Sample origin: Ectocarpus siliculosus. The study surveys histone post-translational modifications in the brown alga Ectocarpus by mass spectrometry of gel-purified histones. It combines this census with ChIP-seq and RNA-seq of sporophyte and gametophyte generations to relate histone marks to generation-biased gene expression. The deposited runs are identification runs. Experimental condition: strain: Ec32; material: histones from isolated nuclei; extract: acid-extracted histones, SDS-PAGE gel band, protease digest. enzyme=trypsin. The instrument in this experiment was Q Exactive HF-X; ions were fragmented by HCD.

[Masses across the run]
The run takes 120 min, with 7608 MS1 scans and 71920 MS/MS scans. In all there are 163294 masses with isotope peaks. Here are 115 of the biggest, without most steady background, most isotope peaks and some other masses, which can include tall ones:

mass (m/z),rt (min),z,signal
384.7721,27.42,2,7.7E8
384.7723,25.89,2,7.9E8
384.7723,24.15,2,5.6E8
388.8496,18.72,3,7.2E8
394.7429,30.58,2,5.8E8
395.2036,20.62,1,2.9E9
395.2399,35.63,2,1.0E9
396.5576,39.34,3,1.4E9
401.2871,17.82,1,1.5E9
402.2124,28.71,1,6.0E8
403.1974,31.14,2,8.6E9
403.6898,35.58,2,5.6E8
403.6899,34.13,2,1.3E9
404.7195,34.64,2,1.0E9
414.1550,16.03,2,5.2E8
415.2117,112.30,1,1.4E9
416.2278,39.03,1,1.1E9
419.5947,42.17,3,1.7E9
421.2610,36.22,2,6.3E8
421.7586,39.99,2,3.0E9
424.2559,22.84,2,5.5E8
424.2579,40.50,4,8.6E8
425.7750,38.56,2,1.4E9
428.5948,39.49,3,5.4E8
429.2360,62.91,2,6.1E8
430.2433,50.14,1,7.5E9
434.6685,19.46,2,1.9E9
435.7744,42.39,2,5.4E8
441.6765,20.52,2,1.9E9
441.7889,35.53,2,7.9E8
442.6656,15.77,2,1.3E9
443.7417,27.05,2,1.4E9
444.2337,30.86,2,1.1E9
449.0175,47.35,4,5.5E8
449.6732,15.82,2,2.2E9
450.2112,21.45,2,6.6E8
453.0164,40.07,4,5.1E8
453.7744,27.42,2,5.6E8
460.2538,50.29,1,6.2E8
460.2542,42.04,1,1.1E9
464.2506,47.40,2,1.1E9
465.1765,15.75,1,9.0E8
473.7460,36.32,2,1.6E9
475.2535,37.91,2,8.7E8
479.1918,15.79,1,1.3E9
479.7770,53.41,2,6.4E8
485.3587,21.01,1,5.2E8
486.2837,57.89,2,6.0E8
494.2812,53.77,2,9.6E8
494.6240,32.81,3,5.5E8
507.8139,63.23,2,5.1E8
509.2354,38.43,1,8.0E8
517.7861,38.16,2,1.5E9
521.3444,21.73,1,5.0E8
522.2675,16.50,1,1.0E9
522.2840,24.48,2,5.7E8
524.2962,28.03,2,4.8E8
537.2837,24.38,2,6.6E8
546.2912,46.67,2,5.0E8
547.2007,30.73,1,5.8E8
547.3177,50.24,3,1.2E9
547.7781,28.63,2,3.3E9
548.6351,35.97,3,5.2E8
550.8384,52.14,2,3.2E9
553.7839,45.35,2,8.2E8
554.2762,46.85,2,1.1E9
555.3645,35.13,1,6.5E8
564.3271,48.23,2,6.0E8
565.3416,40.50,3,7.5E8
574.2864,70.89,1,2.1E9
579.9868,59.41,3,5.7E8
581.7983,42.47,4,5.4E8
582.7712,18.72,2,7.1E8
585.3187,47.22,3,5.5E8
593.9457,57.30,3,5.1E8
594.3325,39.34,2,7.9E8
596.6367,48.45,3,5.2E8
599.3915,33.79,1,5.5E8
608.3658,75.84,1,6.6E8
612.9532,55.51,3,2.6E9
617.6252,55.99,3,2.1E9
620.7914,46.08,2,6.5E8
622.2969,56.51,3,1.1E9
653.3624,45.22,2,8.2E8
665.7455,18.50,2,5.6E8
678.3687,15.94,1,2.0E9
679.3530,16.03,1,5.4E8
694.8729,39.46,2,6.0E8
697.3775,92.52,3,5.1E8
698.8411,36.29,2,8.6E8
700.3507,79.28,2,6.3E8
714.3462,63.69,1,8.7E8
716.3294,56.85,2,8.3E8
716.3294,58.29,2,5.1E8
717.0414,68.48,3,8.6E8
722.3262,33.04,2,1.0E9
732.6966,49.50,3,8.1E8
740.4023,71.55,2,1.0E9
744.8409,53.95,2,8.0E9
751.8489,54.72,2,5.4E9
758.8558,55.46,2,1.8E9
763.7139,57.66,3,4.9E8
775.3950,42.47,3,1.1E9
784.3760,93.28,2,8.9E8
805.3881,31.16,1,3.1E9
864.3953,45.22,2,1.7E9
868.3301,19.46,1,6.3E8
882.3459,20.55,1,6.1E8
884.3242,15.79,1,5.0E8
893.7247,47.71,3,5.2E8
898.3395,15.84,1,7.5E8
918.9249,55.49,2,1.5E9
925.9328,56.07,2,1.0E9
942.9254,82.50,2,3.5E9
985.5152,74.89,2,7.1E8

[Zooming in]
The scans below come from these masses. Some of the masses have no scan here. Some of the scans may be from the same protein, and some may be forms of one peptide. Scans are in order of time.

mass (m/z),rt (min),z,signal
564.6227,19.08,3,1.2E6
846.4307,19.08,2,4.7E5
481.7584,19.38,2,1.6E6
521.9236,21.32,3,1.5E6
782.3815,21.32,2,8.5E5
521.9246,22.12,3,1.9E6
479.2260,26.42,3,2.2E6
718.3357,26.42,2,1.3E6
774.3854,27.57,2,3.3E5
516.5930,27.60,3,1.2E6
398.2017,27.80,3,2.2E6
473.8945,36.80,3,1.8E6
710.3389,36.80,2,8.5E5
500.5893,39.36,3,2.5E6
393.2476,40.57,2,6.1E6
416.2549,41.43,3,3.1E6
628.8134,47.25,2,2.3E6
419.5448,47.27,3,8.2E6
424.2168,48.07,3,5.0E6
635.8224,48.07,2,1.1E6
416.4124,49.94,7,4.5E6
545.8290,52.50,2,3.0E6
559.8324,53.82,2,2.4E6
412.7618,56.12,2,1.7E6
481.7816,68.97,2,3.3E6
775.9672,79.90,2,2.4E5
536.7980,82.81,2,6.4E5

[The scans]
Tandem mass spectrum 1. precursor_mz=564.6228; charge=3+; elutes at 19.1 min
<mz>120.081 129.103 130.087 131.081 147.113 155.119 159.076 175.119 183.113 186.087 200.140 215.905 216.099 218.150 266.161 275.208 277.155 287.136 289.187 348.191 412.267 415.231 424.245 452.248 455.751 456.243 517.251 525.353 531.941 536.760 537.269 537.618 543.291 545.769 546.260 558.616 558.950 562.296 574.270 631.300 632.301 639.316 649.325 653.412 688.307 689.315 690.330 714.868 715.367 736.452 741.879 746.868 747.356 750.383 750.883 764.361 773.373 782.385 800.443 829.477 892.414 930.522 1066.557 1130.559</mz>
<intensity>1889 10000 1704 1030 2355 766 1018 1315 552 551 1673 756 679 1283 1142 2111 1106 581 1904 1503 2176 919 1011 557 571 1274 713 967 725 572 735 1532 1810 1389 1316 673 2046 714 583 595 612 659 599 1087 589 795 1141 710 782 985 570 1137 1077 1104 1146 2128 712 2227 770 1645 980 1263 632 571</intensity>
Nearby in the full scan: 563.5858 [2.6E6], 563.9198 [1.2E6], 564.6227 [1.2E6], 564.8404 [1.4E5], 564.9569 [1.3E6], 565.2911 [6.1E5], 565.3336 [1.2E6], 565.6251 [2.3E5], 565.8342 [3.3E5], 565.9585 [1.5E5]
Assignments: imm(F) 120.081; y(1)-H2O 129.103; y(1)-NH3 130.087; y(1) 147.113; b(2)-NH3 183.113; b(2) 200.140; y(2) 275.208; int. ANT 287.136; y(3) 412.267; b(4) 415.231; y(7)-NH3++ 456.243; y(4) 525.353; parent-CH4SO+++ 543.291; parent-H2O+++ 558.616; parent-NH3+++ 558.950; b(5) 562.296; b(6)-NH3 632.301; y(10)++ 639.316; b(6) 649.325; y(5) 653.412; y(12)-CH4SO++ 714.868; y(12)-CH4SO++ M+1 715.367; y(6)-CH4SO 736.452; y(12)++ 746.868; y(13)-CH4SO++ 750.383; y(13)-CH4SO++ M+1 750.883; b(7) 764.361; b(13)++ 773.373; y(13)++ 782.385; y(6) 800.443; b(8) 892.414; y(9) 1130.559
Peptide matches:
1. KANTFSDQM[Oxidation]QLHKK (confidence 99%)

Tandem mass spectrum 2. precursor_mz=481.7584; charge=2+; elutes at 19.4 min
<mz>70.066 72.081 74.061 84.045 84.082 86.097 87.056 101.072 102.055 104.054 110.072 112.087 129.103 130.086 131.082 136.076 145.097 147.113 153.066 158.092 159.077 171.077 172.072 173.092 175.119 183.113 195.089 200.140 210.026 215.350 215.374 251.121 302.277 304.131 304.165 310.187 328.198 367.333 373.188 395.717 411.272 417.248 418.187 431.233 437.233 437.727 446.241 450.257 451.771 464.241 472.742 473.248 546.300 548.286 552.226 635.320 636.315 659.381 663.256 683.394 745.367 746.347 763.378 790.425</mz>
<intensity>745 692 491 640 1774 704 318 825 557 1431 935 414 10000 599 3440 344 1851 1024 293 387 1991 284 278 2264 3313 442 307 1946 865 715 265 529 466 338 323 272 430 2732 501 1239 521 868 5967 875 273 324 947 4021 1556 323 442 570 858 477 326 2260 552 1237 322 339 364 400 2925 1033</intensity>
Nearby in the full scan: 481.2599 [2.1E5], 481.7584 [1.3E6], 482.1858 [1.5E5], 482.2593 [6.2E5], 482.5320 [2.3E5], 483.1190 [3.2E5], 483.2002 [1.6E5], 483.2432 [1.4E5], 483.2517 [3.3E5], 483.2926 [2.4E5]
Assignments: imm(E-H2O) 84.045; imm(K-NH3) 84.082; imm(L/I) 86.097; imm(Q) 101.072; imm(E) 102.055; imm(M) 104.054; imm(R-NH3) 112.087; y(1)-NH3 158.092; y(1) 175.119; b(2)-NH3 183.113; b(2) 200.140; y(2) 304.165; b(3)-H2O 310.187; b(3) 328.198; y(6)-H2O++ 373.188; y(3) 417.248; y(7)-H2O++ 437.233; y(7)-NH3++ 437.727; y(7)++ 446.241; parent-NH3++ 473.248; y(4) 548.286; y(5) 635.320; y(6)-H2O 745.367; y(6)-NH3 746.347; y(6) 763.378
Peptide matches:
1. AKQSMIER (confidence 99%)

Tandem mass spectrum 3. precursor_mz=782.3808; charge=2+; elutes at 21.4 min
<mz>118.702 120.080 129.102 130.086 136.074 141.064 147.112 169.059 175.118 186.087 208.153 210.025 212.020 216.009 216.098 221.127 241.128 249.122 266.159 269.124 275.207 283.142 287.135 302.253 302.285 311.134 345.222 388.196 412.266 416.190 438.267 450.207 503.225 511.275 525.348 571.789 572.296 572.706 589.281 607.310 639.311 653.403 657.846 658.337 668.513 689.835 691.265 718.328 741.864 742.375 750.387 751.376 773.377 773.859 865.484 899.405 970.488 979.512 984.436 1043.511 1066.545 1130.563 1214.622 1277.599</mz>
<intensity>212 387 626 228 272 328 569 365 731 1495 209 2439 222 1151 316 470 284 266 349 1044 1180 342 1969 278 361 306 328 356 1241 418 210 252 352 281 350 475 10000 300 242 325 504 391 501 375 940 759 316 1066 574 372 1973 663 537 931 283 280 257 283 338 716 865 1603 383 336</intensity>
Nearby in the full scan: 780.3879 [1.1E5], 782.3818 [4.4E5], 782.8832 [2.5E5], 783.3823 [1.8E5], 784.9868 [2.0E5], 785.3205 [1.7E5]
Compared with scan 1, this peptide measures about 128.10 Da lighter. Recurring here: scan 1's y(1), y(2), y(3), y(4), y(5), y(9) and y(10)++. Shifted by that mass: scan 1's b(4) to 287.135 (b(3) here).
Assignments: imm(F) 120.080; y(1)-H2O 129.102; y(1)-NH3 130.086; y(1) 147.112; b(2)-NH3 169.059; b(2) 186.087; b(3)-H2O 269.124; y(2) 275.207; b(3) 287.135; y(3) 412.266; b(4)-H2O 416.190; b(5)-H2O 503.225; y(4) 525.348; y(10)++ 639.311; y(5) 653.403; y(11)-CH4SO++ 657.846; y(11)++ 689.835; parent-H2O++ 773.377; parent-NH3++ 773.859; y(8) 1043.511; y(9) 1130.563
Peptide matches:
1. ANTFSDQM[Oxidation]QLHKK (confidence 99%)

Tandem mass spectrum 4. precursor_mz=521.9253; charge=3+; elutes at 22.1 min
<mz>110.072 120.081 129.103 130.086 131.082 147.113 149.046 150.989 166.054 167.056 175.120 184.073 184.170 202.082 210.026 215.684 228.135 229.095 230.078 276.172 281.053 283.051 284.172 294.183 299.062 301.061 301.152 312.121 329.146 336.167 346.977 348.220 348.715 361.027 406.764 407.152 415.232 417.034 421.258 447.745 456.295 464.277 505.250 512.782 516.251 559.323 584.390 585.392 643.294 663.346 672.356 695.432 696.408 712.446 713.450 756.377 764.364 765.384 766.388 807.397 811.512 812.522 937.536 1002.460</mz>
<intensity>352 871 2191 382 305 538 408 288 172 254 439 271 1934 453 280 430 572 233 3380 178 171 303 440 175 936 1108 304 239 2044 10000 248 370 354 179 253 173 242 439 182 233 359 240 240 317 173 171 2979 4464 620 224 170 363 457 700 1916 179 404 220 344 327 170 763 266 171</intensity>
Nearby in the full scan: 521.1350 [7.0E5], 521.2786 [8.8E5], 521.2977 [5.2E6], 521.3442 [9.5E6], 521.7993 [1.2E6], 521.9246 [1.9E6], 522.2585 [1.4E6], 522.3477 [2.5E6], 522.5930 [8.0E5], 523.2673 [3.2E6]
Against scan 1, the neutral mass is about 128.09 Da lighter. Shared peaks include scan 1's b(4), b(7) and y(1). Moved by the same mass: scan 1's y(3) to 284.172 (y(2) here), y(6) to 672.356 (y(5) here), y(9) to 1002.460 (y(8) here).
Assignments: imm(H) 110.072; imm(F) 120.081; y(1)-H2O 129.103; y(1)-NH3 130.086; y(1) 147.113; y(2) 284.172; b(4) 415.232; parent-NH3+++ 516.251; y(5) 672.356; b(7) 764.364; y(8) 1002.460
Peptide matches:
1. KANTFSDQM[Oxidation]QLHK (confidence 90%)

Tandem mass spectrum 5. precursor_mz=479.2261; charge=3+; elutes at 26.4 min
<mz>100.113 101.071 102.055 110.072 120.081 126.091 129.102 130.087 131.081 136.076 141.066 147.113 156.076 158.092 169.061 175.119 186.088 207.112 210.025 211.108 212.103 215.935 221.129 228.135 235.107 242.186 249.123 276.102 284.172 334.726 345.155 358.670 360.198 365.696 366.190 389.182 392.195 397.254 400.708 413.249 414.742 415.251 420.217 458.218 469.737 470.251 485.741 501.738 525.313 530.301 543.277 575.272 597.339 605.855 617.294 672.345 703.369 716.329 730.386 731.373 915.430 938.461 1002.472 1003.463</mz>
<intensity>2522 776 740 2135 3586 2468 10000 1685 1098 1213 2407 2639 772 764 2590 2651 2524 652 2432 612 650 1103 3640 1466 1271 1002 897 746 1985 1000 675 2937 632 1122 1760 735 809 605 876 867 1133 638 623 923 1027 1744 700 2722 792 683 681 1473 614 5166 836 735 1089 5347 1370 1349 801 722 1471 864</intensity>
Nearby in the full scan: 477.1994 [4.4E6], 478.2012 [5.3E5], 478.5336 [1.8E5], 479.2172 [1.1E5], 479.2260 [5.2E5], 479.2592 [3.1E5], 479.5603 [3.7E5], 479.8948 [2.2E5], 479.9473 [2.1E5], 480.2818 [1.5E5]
Relative to scan 3, this peptide measures about 128.09 Da lighter. The peaks in common include that scan's b(2) and y(1). Shifted by that mass: that scan's y(3) to 284.172 (y(2) here), y(4) to 397.254 (y(3) here), y(5) to 525.313 (y(4) here), y(8) to 915.430 (y(7) here), y(9) to 1002.472 (y(8) here).
Assignments: imm(Q) 101.071; imm(H) 110.072; imm(F) 120.081; y(1)-H2O 129.102; y(1)-NH3 130.087; y(1) 147.113; a(2) 158.092; b(2)-NH3 169.061; b(2) 186.088; y(2) 284.172; y(6)-NH3++ 392.195; y(3) 397.254; y(6)++ 400.708; y(7)++ 458.218; y(8)-CH4SO++ 469.737; y(8)++ 501.738; y(4) 525.313; y(9)++ 575.272; y(10)-NH3++ 617.294; y(5) 672.345; y(7) 915.430; y(8) 1002.472
Peptide matches:
1. ANTFSDQM[Oxidation]QLHK (confidence 99%)

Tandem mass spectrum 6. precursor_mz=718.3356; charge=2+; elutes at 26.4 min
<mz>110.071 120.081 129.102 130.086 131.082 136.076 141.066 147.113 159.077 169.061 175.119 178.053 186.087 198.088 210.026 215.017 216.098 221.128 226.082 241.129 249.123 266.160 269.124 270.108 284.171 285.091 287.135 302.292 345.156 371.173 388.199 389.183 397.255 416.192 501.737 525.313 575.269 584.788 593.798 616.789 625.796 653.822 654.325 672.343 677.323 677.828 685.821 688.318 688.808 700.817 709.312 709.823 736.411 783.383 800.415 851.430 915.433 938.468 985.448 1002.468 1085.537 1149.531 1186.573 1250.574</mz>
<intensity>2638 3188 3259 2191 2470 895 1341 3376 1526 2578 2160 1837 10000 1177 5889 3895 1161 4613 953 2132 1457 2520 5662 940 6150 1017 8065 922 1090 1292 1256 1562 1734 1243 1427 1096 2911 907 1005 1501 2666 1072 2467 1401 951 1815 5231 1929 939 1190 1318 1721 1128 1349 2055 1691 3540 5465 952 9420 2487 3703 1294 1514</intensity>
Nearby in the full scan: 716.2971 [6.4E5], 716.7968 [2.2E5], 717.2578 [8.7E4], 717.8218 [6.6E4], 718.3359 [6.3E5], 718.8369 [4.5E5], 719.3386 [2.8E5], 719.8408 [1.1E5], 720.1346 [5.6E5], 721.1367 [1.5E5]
Same neutral mass as scan 5, at another charge and at about the same time. The peaks in common include that scan's y(2), y(3), y(4), y(5), y(7), y(8), y(8)++ and y(9)++.
Assignments: imm(H) 110.071; imm(F) 120.081; y(1)-H2O 129.102; y(1)-NH3 130.086; y(1) 147.113; b(2)-NH3 169.061; b(2) 186.087; int. NT-H2O 198.088; int. NT 216.098; int. TF-CO 221.128; int. TF 249.123; y(2)-H2O 266.160; b(3)-H2O 269.124; b(3)-NH3 270.108; y(2) 284.171; b(3) 287.135; int. M[Oxidation]QL 389.183; y(3) 397.255; b(4)-H2O 416.192; y(8)++ 501.737; y(4) 525.313; y(9)++ 575.269; y(10)-CH4SO++ 593.798; y(10)-H2O++ 616.789; y(10)++ 625.796; y(5) 672.343; parent-NH3++ 709.823; y(6)-CH4SO 736.411; y(6)-NH3 783.383; y(6) 800.415; y(7)-CH4SO 851.430; y(7) 915.433; y(8)-CH4SO 938.468; y(8)-NH3 985.448; y(8) 1002.468; y(9)-CH4SO 1085.537; y(9) 1149.531; y(10) 1250.574
Peptide matches:
1. ANTFSDQM[Oxidation]QLHK (confidence 99%)

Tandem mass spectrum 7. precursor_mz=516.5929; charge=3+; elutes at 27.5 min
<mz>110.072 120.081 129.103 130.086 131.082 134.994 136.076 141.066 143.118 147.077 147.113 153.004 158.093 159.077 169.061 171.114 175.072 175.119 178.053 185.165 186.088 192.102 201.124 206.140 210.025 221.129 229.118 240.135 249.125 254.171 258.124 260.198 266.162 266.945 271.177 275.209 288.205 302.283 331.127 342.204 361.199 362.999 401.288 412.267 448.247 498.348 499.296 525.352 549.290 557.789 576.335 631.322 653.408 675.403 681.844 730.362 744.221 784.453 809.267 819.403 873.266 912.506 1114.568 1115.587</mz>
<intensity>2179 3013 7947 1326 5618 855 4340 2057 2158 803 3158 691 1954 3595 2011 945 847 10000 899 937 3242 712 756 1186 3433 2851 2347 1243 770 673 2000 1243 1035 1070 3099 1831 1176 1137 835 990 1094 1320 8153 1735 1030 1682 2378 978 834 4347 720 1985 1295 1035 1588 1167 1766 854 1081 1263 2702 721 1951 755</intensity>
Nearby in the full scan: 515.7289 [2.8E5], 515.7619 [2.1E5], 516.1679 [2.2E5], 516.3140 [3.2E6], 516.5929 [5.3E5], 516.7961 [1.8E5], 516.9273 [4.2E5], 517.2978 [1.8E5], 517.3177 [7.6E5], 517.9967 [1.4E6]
Against scan 3, this peptide measures about 15.99 Da lighter. The peaks in common include scan 3's b(2), y(1), y(2), y(3), y(4) and y(5). Shifted by that mass, divided by the ion's charge: scan 3's y(9) to 1114.568, y(10)++ to 631.322, y(11)++ to 681.844.
Assignments: imm(H) 110.072; imm(F) 120.081; y(1)-H2O 129.103; y(1)-NH3 130.086; y(1) 147.113; a(2) 158.093; b(2)-NH3 169.061; b(2) 186.088; y(2) 275.209; int. SDQ 331.127; y(3) 412.267; y(7)-NH3++ 448.247; y(4) 525.352; y(9)++ 557.789; y(10)++ 631.322; y(5) 653.408; y(11)++ 681.844; y(12)-NH3++ 730.362; y(6) 784.453; y(7) 912.506; y(9) 1114.568
Peptide matches:
1. ANTFSDQMQLHKK (confidence 99%)

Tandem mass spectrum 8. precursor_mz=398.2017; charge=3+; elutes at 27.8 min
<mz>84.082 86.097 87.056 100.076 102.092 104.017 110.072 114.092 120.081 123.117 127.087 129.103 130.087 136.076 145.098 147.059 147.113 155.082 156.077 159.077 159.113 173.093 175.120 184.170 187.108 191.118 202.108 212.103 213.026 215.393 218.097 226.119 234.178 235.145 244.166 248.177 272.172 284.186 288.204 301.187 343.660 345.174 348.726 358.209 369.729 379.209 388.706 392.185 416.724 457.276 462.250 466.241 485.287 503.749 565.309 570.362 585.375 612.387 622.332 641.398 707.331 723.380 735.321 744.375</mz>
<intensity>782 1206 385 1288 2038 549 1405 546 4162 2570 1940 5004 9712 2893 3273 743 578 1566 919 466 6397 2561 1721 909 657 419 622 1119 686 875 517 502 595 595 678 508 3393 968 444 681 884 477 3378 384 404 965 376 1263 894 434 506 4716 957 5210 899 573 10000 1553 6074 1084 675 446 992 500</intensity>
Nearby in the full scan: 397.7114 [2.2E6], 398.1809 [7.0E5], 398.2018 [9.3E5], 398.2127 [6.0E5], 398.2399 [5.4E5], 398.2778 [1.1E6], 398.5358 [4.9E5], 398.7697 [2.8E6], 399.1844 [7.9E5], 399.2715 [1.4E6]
Assignments: -
Peptide matches: no confident match

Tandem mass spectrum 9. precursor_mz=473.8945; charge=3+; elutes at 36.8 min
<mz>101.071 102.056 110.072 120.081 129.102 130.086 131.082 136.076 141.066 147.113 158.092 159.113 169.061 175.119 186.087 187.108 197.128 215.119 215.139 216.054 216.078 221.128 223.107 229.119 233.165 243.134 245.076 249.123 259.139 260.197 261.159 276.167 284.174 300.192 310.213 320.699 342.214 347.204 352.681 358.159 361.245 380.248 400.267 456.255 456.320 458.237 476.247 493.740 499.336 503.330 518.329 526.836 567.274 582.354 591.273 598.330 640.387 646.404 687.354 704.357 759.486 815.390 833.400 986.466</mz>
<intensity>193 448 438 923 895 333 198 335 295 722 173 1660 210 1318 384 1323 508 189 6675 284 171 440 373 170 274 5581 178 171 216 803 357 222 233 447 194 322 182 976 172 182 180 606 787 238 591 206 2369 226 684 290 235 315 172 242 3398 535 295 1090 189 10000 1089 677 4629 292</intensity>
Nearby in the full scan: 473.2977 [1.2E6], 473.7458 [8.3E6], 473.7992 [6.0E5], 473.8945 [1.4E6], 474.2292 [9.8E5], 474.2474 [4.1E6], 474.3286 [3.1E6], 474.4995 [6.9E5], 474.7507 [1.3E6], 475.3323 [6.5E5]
Relative to scan 5, this peptide measures about 15.99 Da lighter. Recurring here: scan 5's b(2), y(1) and y(2). Shifted by that mass, divided by the ion's charge: that scan's y(8) to 986.466, y(8)++ to 493.740, y(9)++ to 567.274.
Assignments: imm(Q) 101.071; imm(H) 110.072; imm(F) 120.081; y(1)-H2O 129.102; y(1)-NH3 130.086; y(1) 147.113; a(2) 158.092; b(2)-NH3 169.061; b(2) 186.087; a(3) 259.139; y(2) 284.174; y(8)++ 493.740; y(9)++ 567.274; y(8) 986.466
Peptide matches:
1. ANTFSDQMQLHK (confidence 90%)

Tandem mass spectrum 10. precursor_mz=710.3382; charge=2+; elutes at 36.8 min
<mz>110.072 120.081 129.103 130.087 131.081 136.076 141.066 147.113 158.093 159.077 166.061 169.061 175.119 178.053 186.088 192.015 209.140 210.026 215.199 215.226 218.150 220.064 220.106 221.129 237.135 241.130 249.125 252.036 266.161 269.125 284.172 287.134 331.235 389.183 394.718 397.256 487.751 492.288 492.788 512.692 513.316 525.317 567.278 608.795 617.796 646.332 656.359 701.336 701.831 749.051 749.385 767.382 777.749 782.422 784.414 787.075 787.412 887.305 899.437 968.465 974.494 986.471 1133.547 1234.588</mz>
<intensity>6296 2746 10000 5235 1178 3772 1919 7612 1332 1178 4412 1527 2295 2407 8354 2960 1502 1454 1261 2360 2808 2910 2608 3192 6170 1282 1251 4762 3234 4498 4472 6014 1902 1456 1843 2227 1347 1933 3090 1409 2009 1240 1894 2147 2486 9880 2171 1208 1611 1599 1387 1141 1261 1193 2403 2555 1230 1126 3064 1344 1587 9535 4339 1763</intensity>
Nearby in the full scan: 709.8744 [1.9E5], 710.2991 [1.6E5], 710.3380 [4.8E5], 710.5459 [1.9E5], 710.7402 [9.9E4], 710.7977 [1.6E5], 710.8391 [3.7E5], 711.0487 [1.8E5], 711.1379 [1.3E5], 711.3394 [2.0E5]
The same neutral mass as scan 9, at another charge and at about the same time. Recurring here: scan 9's b(2), y(1), y(2), y(8) and y(9)++.
Assignments: imm(H) 110.072; imm(F) 120.081; y(1)-H2O 129.103; y(1)-NH3 130.087; y(1) 147.113; a(2) 158.093; b(2)-NH3 169.061; b(2) 186.088; int. TF-CO 221.129; int. TF 249.125; y(2)-H2O 266.161; b(3)-H2O 269.125; y(2) 284.172; b(3) 287.134; y(3) 397.256; y(4) 525.317; y(9)++ 567.278; y(10)-H2O++ 608.795; y(10)++ 617.796; y(5) 656.359; parent-H2O++ 701.336; parent-NH3++ 701.831; y(6)-NH3 767.382; y(6) 784.414; y(7) 899.437; y(8)-H2O 968.465; y(8) 986.471; y(9) 1133.547; y(10) 1234.588
Peptide matches:
1. ANTFSDQMQLHK (confidence 99%)

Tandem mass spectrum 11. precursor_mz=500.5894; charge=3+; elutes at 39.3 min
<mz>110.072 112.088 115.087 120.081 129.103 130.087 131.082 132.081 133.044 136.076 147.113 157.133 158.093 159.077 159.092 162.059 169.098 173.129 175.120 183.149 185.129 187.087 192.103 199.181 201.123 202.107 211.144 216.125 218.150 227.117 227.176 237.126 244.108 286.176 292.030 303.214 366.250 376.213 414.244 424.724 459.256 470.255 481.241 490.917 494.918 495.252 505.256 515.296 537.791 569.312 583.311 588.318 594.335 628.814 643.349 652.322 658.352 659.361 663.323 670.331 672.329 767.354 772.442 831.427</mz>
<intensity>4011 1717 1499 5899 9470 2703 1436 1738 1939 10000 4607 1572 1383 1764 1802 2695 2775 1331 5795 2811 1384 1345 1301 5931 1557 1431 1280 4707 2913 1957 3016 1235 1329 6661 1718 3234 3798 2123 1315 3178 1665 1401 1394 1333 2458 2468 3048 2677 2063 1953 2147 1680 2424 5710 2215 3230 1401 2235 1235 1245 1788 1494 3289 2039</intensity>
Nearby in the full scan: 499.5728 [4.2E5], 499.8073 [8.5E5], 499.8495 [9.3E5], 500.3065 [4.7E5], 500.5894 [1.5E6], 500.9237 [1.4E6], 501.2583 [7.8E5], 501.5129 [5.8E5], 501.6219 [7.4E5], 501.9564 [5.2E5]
Assignments: imm(R-NH3) 112.088; imm(F) 120.081; imm(C(cam)) 133.044; imm(Y) 136.076; y(1)-NH3 158.093; y(1) 175.120; b(2)-NH3 227.117; b(4) 414.244; b(7)++ 424.724; parent-NH3+++ 494.918; parent-NH3+++ M+1 495.252; y(4) 505.256; b(10)++ 583.311; y(10)++ 628.814; y(5) 652.322; b(11)++ 663.323; y(6) 767.354
Peptide matches:
1. SRGIYRDFGLC[Carbamidomethyl]R (confidence 99%)

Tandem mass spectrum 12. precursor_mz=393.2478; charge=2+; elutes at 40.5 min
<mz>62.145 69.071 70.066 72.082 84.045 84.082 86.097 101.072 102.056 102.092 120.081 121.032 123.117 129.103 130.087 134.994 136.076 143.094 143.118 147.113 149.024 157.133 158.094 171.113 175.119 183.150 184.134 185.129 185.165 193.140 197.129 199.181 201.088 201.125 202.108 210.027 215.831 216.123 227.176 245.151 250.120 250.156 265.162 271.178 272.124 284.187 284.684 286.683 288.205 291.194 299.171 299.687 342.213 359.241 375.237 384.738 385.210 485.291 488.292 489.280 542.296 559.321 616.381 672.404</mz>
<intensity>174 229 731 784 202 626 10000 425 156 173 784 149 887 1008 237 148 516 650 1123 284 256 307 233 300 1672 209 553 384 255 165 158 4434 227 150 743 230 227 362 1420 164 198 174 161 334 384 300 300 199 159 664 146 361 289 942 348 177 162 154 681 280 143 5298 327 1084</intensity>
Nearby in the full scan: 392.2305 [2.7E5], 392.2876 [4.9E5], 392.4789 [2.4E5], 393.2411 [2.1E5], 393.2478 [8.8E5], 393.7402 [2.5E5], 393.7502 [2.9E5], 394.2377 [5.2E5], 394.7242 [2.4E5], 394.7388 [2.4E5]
Assignments: imm(E-H2O) 84.045; imm(L/I) 86.097; imm(E) 102.056; int. IA-CO 157.133; y(1)-NH3 158.094; y(1) 175.119; int. IA 185.129; a(2) 199.181; int. AE 201.088; b(2) 227.176; y(2)-NH3 271.178; int. AEA 272.124; y(2) 288.205; y(3)-NH3 342.213; y(3) 359.241; parent-NH3++ 384.738; int. IAEA 385.210; y(5)-NH3 542.296; y(5) 559.321; y(6) 672.404
Peptide matches:
1. IIAEALR (confidence 20%)
2. LLAEAIR (confidence 20%)
3. LIAEAIR (confidence 20%)
4. LLAEALR (confidence 20%)

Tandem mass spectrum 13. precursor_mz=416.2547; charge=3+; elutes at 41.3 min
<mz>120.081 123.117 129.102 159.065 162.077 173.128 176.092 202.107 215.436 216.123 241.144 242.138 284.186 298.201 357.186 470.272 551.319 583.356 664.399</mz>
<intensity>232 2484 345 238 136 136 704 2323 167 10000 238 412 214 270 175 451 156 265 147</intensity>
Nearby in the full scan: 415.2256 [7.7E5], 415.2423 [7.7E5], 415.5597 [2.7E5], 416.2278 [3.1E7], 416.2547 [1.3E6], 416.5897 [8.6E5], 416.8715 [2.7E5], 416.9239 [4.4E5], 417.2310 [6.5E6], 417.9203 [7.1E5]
Assignments: imm(F) 120.081; y(1)-H2O 129.102; b(3) 357.186; b(4) 470.272; y(4) 551.319; b(5) 583.356; y(5) 664.399
Peptide matches:
1. REALLLEFKK (confidence 90%)

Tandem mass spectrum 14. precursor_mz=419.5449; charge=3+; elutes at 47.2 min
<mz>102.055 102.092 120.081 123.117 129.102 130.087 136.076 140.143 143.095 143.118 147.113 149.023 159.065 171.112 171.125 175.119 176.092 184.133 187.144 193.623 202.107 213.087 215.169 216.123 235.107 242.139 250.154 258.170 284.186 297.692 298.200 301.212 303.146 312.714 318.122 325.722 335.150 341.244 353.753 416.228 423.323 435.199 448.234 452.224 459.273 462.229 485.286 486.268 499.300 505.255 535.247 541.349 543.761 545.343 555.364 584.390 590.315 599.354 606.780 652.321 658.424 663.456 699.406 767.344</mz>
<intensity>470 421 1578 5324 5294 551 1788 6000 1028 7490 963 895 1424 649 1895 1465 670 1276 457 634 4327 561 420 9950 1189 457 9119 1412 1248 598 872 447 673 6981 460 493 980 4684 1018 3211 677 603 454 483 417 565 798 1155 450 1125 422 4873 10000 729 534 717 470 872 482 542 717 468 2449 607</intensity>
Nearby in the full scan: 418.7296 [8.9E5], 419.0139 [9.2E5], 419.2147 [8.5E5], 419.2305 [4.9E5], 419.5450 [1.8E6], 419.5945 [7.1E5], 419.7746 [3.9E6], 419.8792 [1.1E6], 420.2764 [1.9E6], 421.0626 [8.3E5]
Relative to scan 11, the neutral mass is about 243.13 Da lighter. The peaks in common include scan 11's y(1), y(4), y(5) and y(6). Moved by the same mass: scan 11's b(4) to 171.112 (b(2) here).
Assignments: imm(F) 120.081; imm(Y) 136.076; a(2) 143.118; b(2) 171.112; y(1) 175.119; y(2)-NH3 318.122; y(2) 335.150; int. YRD 435.199; y(3) 448.234; y(7)++ 462.229; y(4) 505.255; y(8)-NH3++ 535.247; y(8)++ 543.761; y(5) 652.321; y(6) 767.344
Peptide matches:
1. GIYRDFGLC[Carbamidomethyl]R (confidence 99%)
Apparently also in the isolation window: RDTLLLELKR [z=3] - b(4) 486.268; y(4) 545.343; b(5) 599.354; y(5) 658.424

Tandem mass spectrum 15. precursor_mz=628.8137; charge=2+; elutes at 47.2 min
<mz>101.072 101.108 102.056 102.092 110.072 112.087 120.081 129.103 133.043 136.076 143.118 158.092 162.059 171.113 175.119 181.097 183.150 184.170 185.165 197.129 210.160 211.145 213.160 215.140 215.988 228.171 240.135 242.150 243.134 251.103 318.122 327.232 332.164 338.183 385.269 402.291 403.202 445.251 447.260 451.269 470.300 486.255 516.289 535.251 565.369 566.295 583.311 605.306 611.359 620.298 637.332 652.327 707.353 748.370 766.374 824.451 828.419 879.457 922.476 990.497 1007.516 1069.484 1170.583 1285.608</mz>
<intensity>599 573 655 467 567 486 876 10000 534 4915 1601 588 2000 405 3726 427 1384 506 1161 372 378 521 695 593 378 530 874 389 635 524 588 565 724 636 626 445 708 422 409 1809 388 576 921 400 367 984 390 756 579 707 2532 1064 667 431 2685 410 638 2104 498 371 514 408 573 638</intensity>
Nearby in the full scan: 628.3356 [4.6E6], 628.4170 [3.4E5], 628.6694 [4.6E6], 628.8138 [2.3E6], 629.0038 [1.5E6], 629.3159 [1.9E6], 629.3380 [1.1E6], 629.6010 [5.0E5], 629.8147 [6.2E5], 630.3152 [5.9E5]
The same neutral mass as scan 14, in a different charge state and at about the same time. The peaks in common include that scan's b(2), y(1) and y(5).
Assignments: imm(R-NH3) 112.087; imm(F) 120.081; imm(C(cam)) 133.043; imm(Y) 136.076; a(2) 143.118; y(1)-NH3 158.092; b(2) 171.113; y(1) 175.119; y(2)-NH3 318.122; y(8)-NH3++ 535.251; b(5) 605.306; parent-NH3++ 620.298; y(5) 652.327; b(8) 922.476; y(8)-NH3 1069.484
Peptide matches:
1. GIYRDFGLC[Carbamidomethyl]R (confidence 90%)
Apparently also in the isolation window: KVLEKDYQLEADLYR [z=3] - b(2) 228.171; y(2) 338.183; y(3) 451.269; b(4) 470.300; y(4) 566.295; y(5) 637.332; y(6) 766.374; y(7) 879.457; y(8) 1007.516; y(9) 1170.583; y(10) 1285.608

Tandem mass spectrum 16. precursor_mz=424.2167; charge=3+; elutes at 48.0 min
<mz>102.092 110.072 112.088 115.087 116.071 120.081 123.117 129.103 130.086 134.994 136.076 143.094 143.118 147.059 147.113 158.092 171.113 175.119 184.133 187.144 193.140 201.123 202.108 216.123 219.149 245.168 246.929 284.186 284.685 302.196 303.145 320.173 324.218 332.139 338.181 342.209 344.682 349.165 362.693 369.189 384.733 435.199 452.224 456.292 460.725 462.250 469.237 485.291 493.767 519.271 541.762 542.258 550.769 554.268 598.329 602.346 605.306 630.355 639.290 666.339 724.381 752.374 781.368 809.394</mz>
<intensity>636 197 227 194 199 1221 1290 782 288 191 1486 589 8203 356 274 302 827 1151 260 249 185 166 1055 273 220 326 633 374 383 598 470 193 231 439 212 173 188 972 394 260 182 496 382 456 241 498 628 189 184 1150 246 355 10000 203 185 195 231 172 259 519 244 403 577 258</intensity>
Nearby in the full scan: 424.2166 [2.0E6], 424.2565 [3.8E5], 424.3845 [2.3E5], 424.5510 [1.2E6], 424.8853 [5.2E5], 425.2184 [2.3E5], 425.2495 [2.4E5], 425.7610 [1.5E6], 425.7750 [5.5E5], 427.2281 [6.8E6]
Against scan 14, this peptide measures about 14.02 Da heavier. Shared peaks include scan 14's b(2). Shifted by that mass: that scan's y(2) to 349.165, y(3) to 462.250, y(4) to 519.271, y(5) to 666.339, y(6) to 781.368.
Assignments: imm(R-NH3) 112.088; imm(F) 120.081; imm(Y) 136.076; a(2) 143.118; b(2) 171.113; int. YR 320.173; y(2)-NH3 332.139; y(2) 349.165; int. YRD 435.199; y(7)-NH3++ 460.725; y(3) 462.250; y(7)++ 469.237; y(4) 519.271; b(9)++ 541.762; y(8)-NH3++ 542.258; y(8)++ 550.769; b(5) 605.306; y(5) 666.339; a(6) 724.381; b(6) 752.374; y(6) 781.368; b(7) 809.394
Peptide matches:
1. GIYRDFGLC[Carbamidomethyl]R[Methyl] (confidence 99%)

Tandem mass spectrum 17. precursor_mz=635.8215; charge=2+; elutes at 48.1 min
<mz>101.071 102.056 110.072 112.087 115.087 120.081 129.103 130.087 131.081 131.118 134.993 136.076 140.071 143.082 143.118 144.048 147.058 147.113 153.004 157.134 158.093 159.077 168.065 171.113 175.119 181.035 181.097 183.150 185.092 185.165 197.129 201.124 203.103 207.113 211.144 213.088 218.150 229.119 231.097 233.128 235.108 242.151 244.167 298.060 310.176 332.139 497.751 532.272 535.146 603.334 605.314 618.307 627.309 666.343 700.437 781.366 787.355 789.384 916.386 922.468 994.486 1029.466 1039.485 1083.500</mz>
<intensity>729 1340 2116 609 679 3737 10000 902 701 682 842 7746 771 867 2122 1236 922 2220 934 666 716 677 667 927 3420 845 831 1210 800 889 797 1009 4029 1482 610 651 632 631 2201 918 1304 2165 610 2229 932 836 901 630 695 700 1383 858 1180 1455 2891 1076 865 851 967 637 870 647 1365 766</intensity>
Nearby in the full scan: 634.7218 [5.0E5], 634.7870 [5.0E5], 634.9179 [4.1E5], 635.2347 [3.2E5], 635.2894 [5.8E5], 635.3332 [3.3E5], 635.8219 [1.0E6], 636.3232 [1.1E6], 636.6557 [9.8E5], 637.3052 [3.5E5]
Against scan 14, this peptide measures about 14.02 Da heavier. Shared peaks include that scan's b(2) and y(1). Shifted by that mass: that scan's y(5) to 666.343, y(6) to 781.366.
Assignments: imm(R-NH3) 112.087; imm(F) 120.081; imm(Y) 136.076; a(2) 143.118; y(1)-NH3 158.093; b(2) 171.113; y(1) 175.119; y(2)-NH3 332.139; b(5) 605.314; parent-NH3++ 627.309; y(5) 666.343; y(6) 781.366; b(8) 922.468; y(8)-NH3 1083.500
Peptide matches:
1. GIYRDFGLC[Propionamide]R (confidence 90%)

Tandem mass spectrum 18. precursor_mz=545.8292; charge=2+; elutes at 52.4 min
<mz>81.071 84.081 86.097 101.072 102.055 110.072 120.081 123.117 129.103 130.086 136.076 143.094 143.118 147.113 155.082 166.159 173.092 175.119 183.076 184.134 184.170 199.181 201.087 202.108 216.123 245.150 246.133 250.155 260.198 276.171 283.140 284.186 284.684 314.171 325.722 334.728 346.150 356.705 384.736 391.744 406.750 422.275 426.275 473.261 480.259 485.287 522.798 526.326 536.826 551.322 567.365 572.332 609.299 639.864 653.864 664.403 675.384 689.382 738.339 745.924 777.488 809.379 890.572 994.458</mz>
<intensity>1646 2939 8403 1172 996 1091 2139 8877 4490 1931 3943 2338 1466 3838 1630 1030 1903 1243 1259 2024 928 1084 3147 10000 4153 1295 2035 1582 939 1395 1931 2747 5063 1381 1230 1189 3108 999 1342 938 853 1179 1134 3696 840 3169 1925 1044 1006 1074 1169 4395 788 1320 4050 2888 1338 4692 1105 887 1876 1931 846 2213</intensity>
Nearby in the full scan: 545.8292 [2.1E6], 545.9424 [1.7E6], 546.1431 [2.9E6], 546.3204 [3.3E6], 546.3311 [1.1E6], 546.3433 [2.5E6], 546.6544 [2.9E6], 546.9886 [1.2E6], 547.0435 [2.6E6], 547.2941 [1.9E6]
Compared with scan 13, this peptide measures about 156.10 Da lighter. Shared peaks include that scan's y(4) and y(5). Moved by the same mass: scan 13's b(3) to 201.087 (b(2) here), b(4) to 314.171 (b(3) here).
Assignments: imm(K-NH3) 84.081; imm(L/I) 86.097; a(1) 102.055; imm(F) 120.081; y(1)-H2O 129.103; y(1)-NH3 130.086; y(1) 147.113; a(2) 173.092; b(2)-H2O 183.076; b(2) 201.087; b(3) 314.171; y(3) 422.275; parent-H2O++ 536.826; y(4) 551.322; y(5) 664.403; y(6) 777.488; y(7) 890.572
Peptide matches:
1. EALLLEFKK (confidence 99%)

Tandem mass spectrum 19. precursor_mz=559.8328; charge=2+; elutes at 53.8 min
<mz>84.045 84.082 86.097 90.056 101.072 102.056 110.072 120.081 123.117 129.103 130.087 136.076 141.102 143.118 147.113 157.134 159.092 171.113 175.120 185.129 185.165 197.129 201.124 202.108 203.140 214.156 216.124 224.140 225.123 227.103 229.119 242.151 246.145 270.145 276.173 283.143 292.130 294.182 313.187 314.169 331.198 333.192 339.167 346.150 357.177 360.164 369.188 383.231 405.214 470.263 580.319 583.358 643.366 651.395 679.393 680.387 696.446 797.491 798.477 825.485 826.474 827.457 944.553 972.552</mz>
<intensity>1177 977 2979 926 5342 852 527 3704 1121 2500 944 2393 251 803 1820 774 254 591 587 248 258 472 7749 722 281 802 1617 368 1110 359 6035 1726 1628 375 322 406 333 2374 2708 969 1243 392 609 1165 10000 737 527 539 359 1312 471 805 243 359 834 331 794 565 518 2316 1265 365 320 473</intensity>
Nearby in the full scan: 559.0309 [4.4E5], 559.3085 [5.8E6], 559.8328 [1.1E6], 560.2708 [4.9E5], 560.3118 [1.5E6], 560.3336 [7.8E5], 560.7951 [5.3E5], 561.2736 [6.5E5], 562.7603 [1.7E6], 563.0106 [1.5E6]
Assignments: imm(E-H2O) 84.045; imm(K-NH3) 84.082; imm(L/I) 86.097; imm(E) 102.056; imm(F) 120.081; y(1)-H2O 129.103; y(1)-NH3 130.087; y(1) 147.113; y(2)-H2O 276.173; y(2) 294.182; y(3)-H2O 405.214; b(5) 583.358; b(6) 696.446; a(7) 797.491; b(7) 825.485; y(8)-H2O 944.553; b(8) 972.552
Peptide matches:
1. REALLLEFK (confidence 99%)

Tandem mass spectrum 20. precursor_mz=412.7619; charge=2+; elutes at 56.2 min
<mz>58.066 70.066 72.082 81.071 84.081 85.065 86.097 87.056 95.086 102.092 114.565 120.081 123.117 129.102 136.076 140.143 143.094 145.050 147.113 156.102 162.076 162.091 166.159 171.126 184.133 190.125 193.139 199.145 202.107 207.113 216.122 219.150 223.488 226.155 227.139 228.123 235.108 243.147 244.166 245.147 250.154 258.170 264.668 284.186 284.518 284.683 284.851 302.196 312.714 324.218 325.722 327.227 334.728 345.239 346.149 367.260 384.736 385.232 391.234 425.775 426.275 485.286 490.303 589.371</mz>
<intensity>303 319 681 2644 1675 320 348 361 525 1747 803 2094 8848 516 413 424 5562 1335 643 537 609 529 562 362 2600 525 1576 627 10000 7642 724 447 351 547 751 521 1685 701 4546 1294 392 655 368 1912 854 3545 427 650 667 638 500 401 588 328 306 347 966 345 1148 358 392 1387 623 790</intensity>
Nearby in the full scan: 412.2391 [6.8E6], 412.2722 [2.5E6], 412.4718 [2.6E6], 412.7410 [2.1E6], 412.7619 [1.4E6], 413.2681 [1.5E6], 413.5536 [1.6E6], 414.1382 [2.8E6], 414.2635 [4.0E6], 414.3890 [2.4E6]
Assignments: -
Peptide matches: no reliable match

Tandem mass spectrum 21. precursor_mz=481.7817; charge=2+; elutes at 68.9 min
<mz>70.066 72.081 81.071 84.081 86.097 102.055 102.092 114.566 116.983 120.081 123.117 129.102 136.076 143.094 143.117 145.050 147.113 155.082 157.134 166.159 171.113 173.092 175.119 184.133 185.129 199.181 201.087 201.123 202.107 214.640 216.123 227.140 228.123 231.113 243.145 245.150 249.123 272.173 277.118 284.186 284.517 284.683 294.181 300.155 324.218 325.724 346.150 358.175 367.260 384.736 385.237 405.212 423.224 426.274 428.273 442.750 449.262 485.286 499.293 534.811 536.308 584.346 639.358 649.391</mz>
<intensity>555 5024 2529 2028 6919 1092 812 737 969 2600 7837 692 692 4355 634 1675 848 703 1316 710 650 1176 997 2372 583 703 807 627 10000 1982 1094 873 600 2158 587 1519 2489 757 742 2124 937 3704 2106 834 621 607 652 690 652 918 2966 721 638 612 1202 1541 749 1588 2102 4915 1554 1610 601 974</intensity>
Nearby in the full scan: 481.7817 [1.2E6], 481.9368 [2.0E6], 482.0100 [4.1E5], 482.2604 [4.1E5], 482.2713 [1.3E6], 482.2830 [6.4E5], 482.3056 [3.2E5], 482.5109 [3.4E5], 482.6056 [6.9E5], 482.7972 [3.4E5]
Against scan 18, this peptide measures about 128.10 Da lighter. Shared peaks include that scan's b(2) and y(1). Shifted by that mass: scan 18's y(3) to 294.181 (y(2) here), y(4) to 423.224 (y(3) here), y(5) to 536.308 (y(4) here), y(6) to 649.391 (y(5) here).
Assignments: imm(K-NH3) 84.081; imm(L/I) 86.097; a(1) 102.055; imm(F) 120.081; y(1)-H2O 129.102; y(1) 147.113; a(2) 173.092; b(2) 201.087; y(2) 294.181; y(3)-H2O 405.212; y(3) 423.224; y(4) 536.308; y(5) 649.391
Peptide matches:
1. EALLLEFK (confidence 99%)

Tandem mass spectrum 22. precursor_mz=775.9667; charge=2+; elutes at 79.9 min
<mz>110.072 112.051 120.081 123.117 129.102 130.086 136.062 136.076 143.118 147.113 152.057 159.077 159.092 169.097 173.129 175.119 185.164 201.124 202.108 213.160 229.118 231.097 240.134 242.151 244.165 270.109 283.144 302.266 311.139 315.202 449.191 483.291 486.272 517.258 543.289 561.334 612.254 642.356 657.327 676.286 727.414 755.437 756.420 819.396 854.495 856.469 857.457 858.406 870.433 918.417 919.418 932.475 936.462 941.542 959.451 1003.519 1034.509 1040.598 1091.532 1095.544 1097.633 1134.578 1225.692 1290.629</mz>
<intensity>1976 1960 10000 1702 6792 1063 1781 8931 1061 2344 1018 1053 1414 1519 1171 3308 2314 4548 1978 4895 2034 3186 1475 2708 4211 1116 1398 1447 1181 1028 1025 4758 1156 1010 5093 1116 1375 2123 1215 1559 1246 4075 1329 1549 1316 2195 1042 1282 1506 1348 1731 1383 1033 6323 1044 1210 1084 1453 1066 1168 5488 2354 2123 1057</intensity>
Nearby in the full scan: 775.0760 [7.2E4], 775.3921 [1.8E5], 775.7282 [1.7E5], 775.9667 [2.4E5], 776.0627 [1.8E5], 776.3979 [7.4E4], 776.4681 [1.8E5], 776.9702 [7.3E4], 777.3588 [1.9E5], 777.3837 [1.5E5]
Assignments: y(1) 175.119; a(2) 185.164; b(2) 213.160; y(4) 486.272; y(5) 543.289; y(6) 642.356; y(7) 755.437; y(9) 941.542; y(11) 1097.633; y(12) 1225.692
Peptide matches:
1. VLLQGVSVLVGPVDR (confidence 99%)

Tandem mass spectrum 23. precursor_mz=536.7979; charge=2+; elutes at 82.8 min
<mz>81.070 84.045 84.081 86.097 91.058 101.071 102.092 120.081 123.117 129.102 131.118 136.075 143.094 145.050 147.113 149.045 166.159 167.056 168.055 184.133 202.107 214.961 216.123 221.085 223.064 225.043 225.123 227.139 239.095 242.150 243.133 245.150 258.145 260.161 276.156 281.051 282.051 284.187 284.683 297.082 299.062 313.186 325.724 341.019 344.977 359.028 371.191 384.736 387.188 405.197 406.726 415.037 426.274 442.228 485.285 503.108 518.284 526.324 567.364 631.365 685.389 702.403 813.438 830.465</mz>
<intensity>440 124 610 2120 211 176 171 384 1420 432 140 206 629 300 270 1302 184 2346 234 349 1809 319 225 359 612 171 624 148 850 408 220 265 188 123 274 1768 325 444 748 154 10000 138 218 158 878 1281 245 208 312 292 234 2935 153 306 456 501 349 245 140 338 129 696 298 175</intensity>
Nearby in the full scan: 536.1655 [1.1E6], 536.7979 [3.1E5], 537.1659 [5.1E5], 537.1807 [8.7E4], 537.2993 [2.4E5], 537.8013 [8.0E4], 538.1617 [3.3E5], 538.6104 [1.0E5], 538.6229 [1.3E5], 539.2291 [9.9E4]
Assignments: imm(E-H2O) 84.045; imm(K-NH3) 84.081; imm(L/I) 86.097; imm(Q) 101.071; y(1)-H2O 129.102; y(1) 147.113; b(2)-H2O 225.123; b(2) 243.133; y(2)-H2O 258.145; y(2) 276.156; b(3) 371.191; y(3)-H2O 387.188; y(3) 405.197; y(7)-H2O++ 406.726; b(4) 442.228; y(4) 518.284; y(5) 631.365; y(6) 702.403; y(7)-NH3 813.438; y(7) 830.465
Peptide matches:
1. [Acetyl]-SLQALIEEK (confidence 99%)

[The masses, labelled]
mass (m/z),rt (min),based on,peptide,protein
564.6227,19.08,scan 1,KANTFSDQM[Oxidation]QLHKK,rps14
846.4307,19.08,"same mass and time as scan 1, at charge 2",KANTFSDQM[Oxidation]QLHKK,rps14
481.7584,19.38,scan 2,AKQSMIER,rps14
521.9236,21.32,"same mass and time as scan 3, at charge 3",ANTFSDQM[Oxidation]QLHKK,rps14
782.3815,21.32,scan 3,ANTFSDQM[Oxidation]QLHKK,rps14
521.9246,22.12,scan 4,KANTFSDQM[Oxidation]QLHK,rps14
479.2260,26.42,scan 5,ANTFSDQM[Oxidation]QLHK,rps14
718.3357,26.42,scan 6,ANTFSDQM[Oxidation]QLHK,rps14
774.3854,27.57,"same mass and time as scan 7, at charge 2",ANTFSDQMQLHKK,rps14
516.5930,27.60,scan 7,ANTFSDQMQLHKK,rps14
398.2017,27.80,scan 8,unknown,-
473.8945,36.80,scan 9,ANTFSDQMQLHK,rps14
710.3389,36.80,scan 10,ANTFSDQMQLHK,rps14
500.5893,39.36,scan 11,SRGIYRDFGLC[Carbamidomethyl]R,rps14
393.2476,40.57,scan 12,IIAEALR (only a guess),-
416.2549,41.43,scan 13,REALLLEFKK,rps14
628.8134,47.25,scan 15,GIYRDFGLC[Carbamidomethyl]R,rps14
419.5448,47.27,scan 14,GIYRDFGLC[Carbamidomethyl]R,rps14
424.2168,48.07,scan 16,GIYRDFGLC[Carbamidomethyl]R[Methyl],rps14
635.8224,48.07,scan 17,GIYRDFGLC[Propionamide]R,rps14
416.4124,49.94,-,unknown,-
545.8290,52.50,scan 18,EALLLEFKK,rps14
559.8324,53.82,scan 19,REALLLEFK,rps14
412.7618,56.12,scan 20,unknown,-
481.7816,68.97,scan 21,EALLLEFK,rps14
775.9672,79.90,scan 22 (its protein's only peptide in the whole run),VLLQGVSVLVGPVDR,Chorein N-terminal domain-containing protein (D7G938) (rests on one peptide)
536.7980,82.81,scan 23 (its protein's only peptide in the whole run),[Acetyl]-SLQALIEEK,BolA-like protein (D7FU24) (rests on one peptide)

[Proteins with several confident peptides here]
- Scans 1, 2, 3, 4, 5, 6, 7, 9, 10, 11, 13, 14, 15, 16, 17, 18, 19 and 21: 11 peptides of Small ribosomal subunit protein uS14c (rps14, D1J7A5). These scans cover residues 2-9, 24-46 and 69-80 of its 100 residues.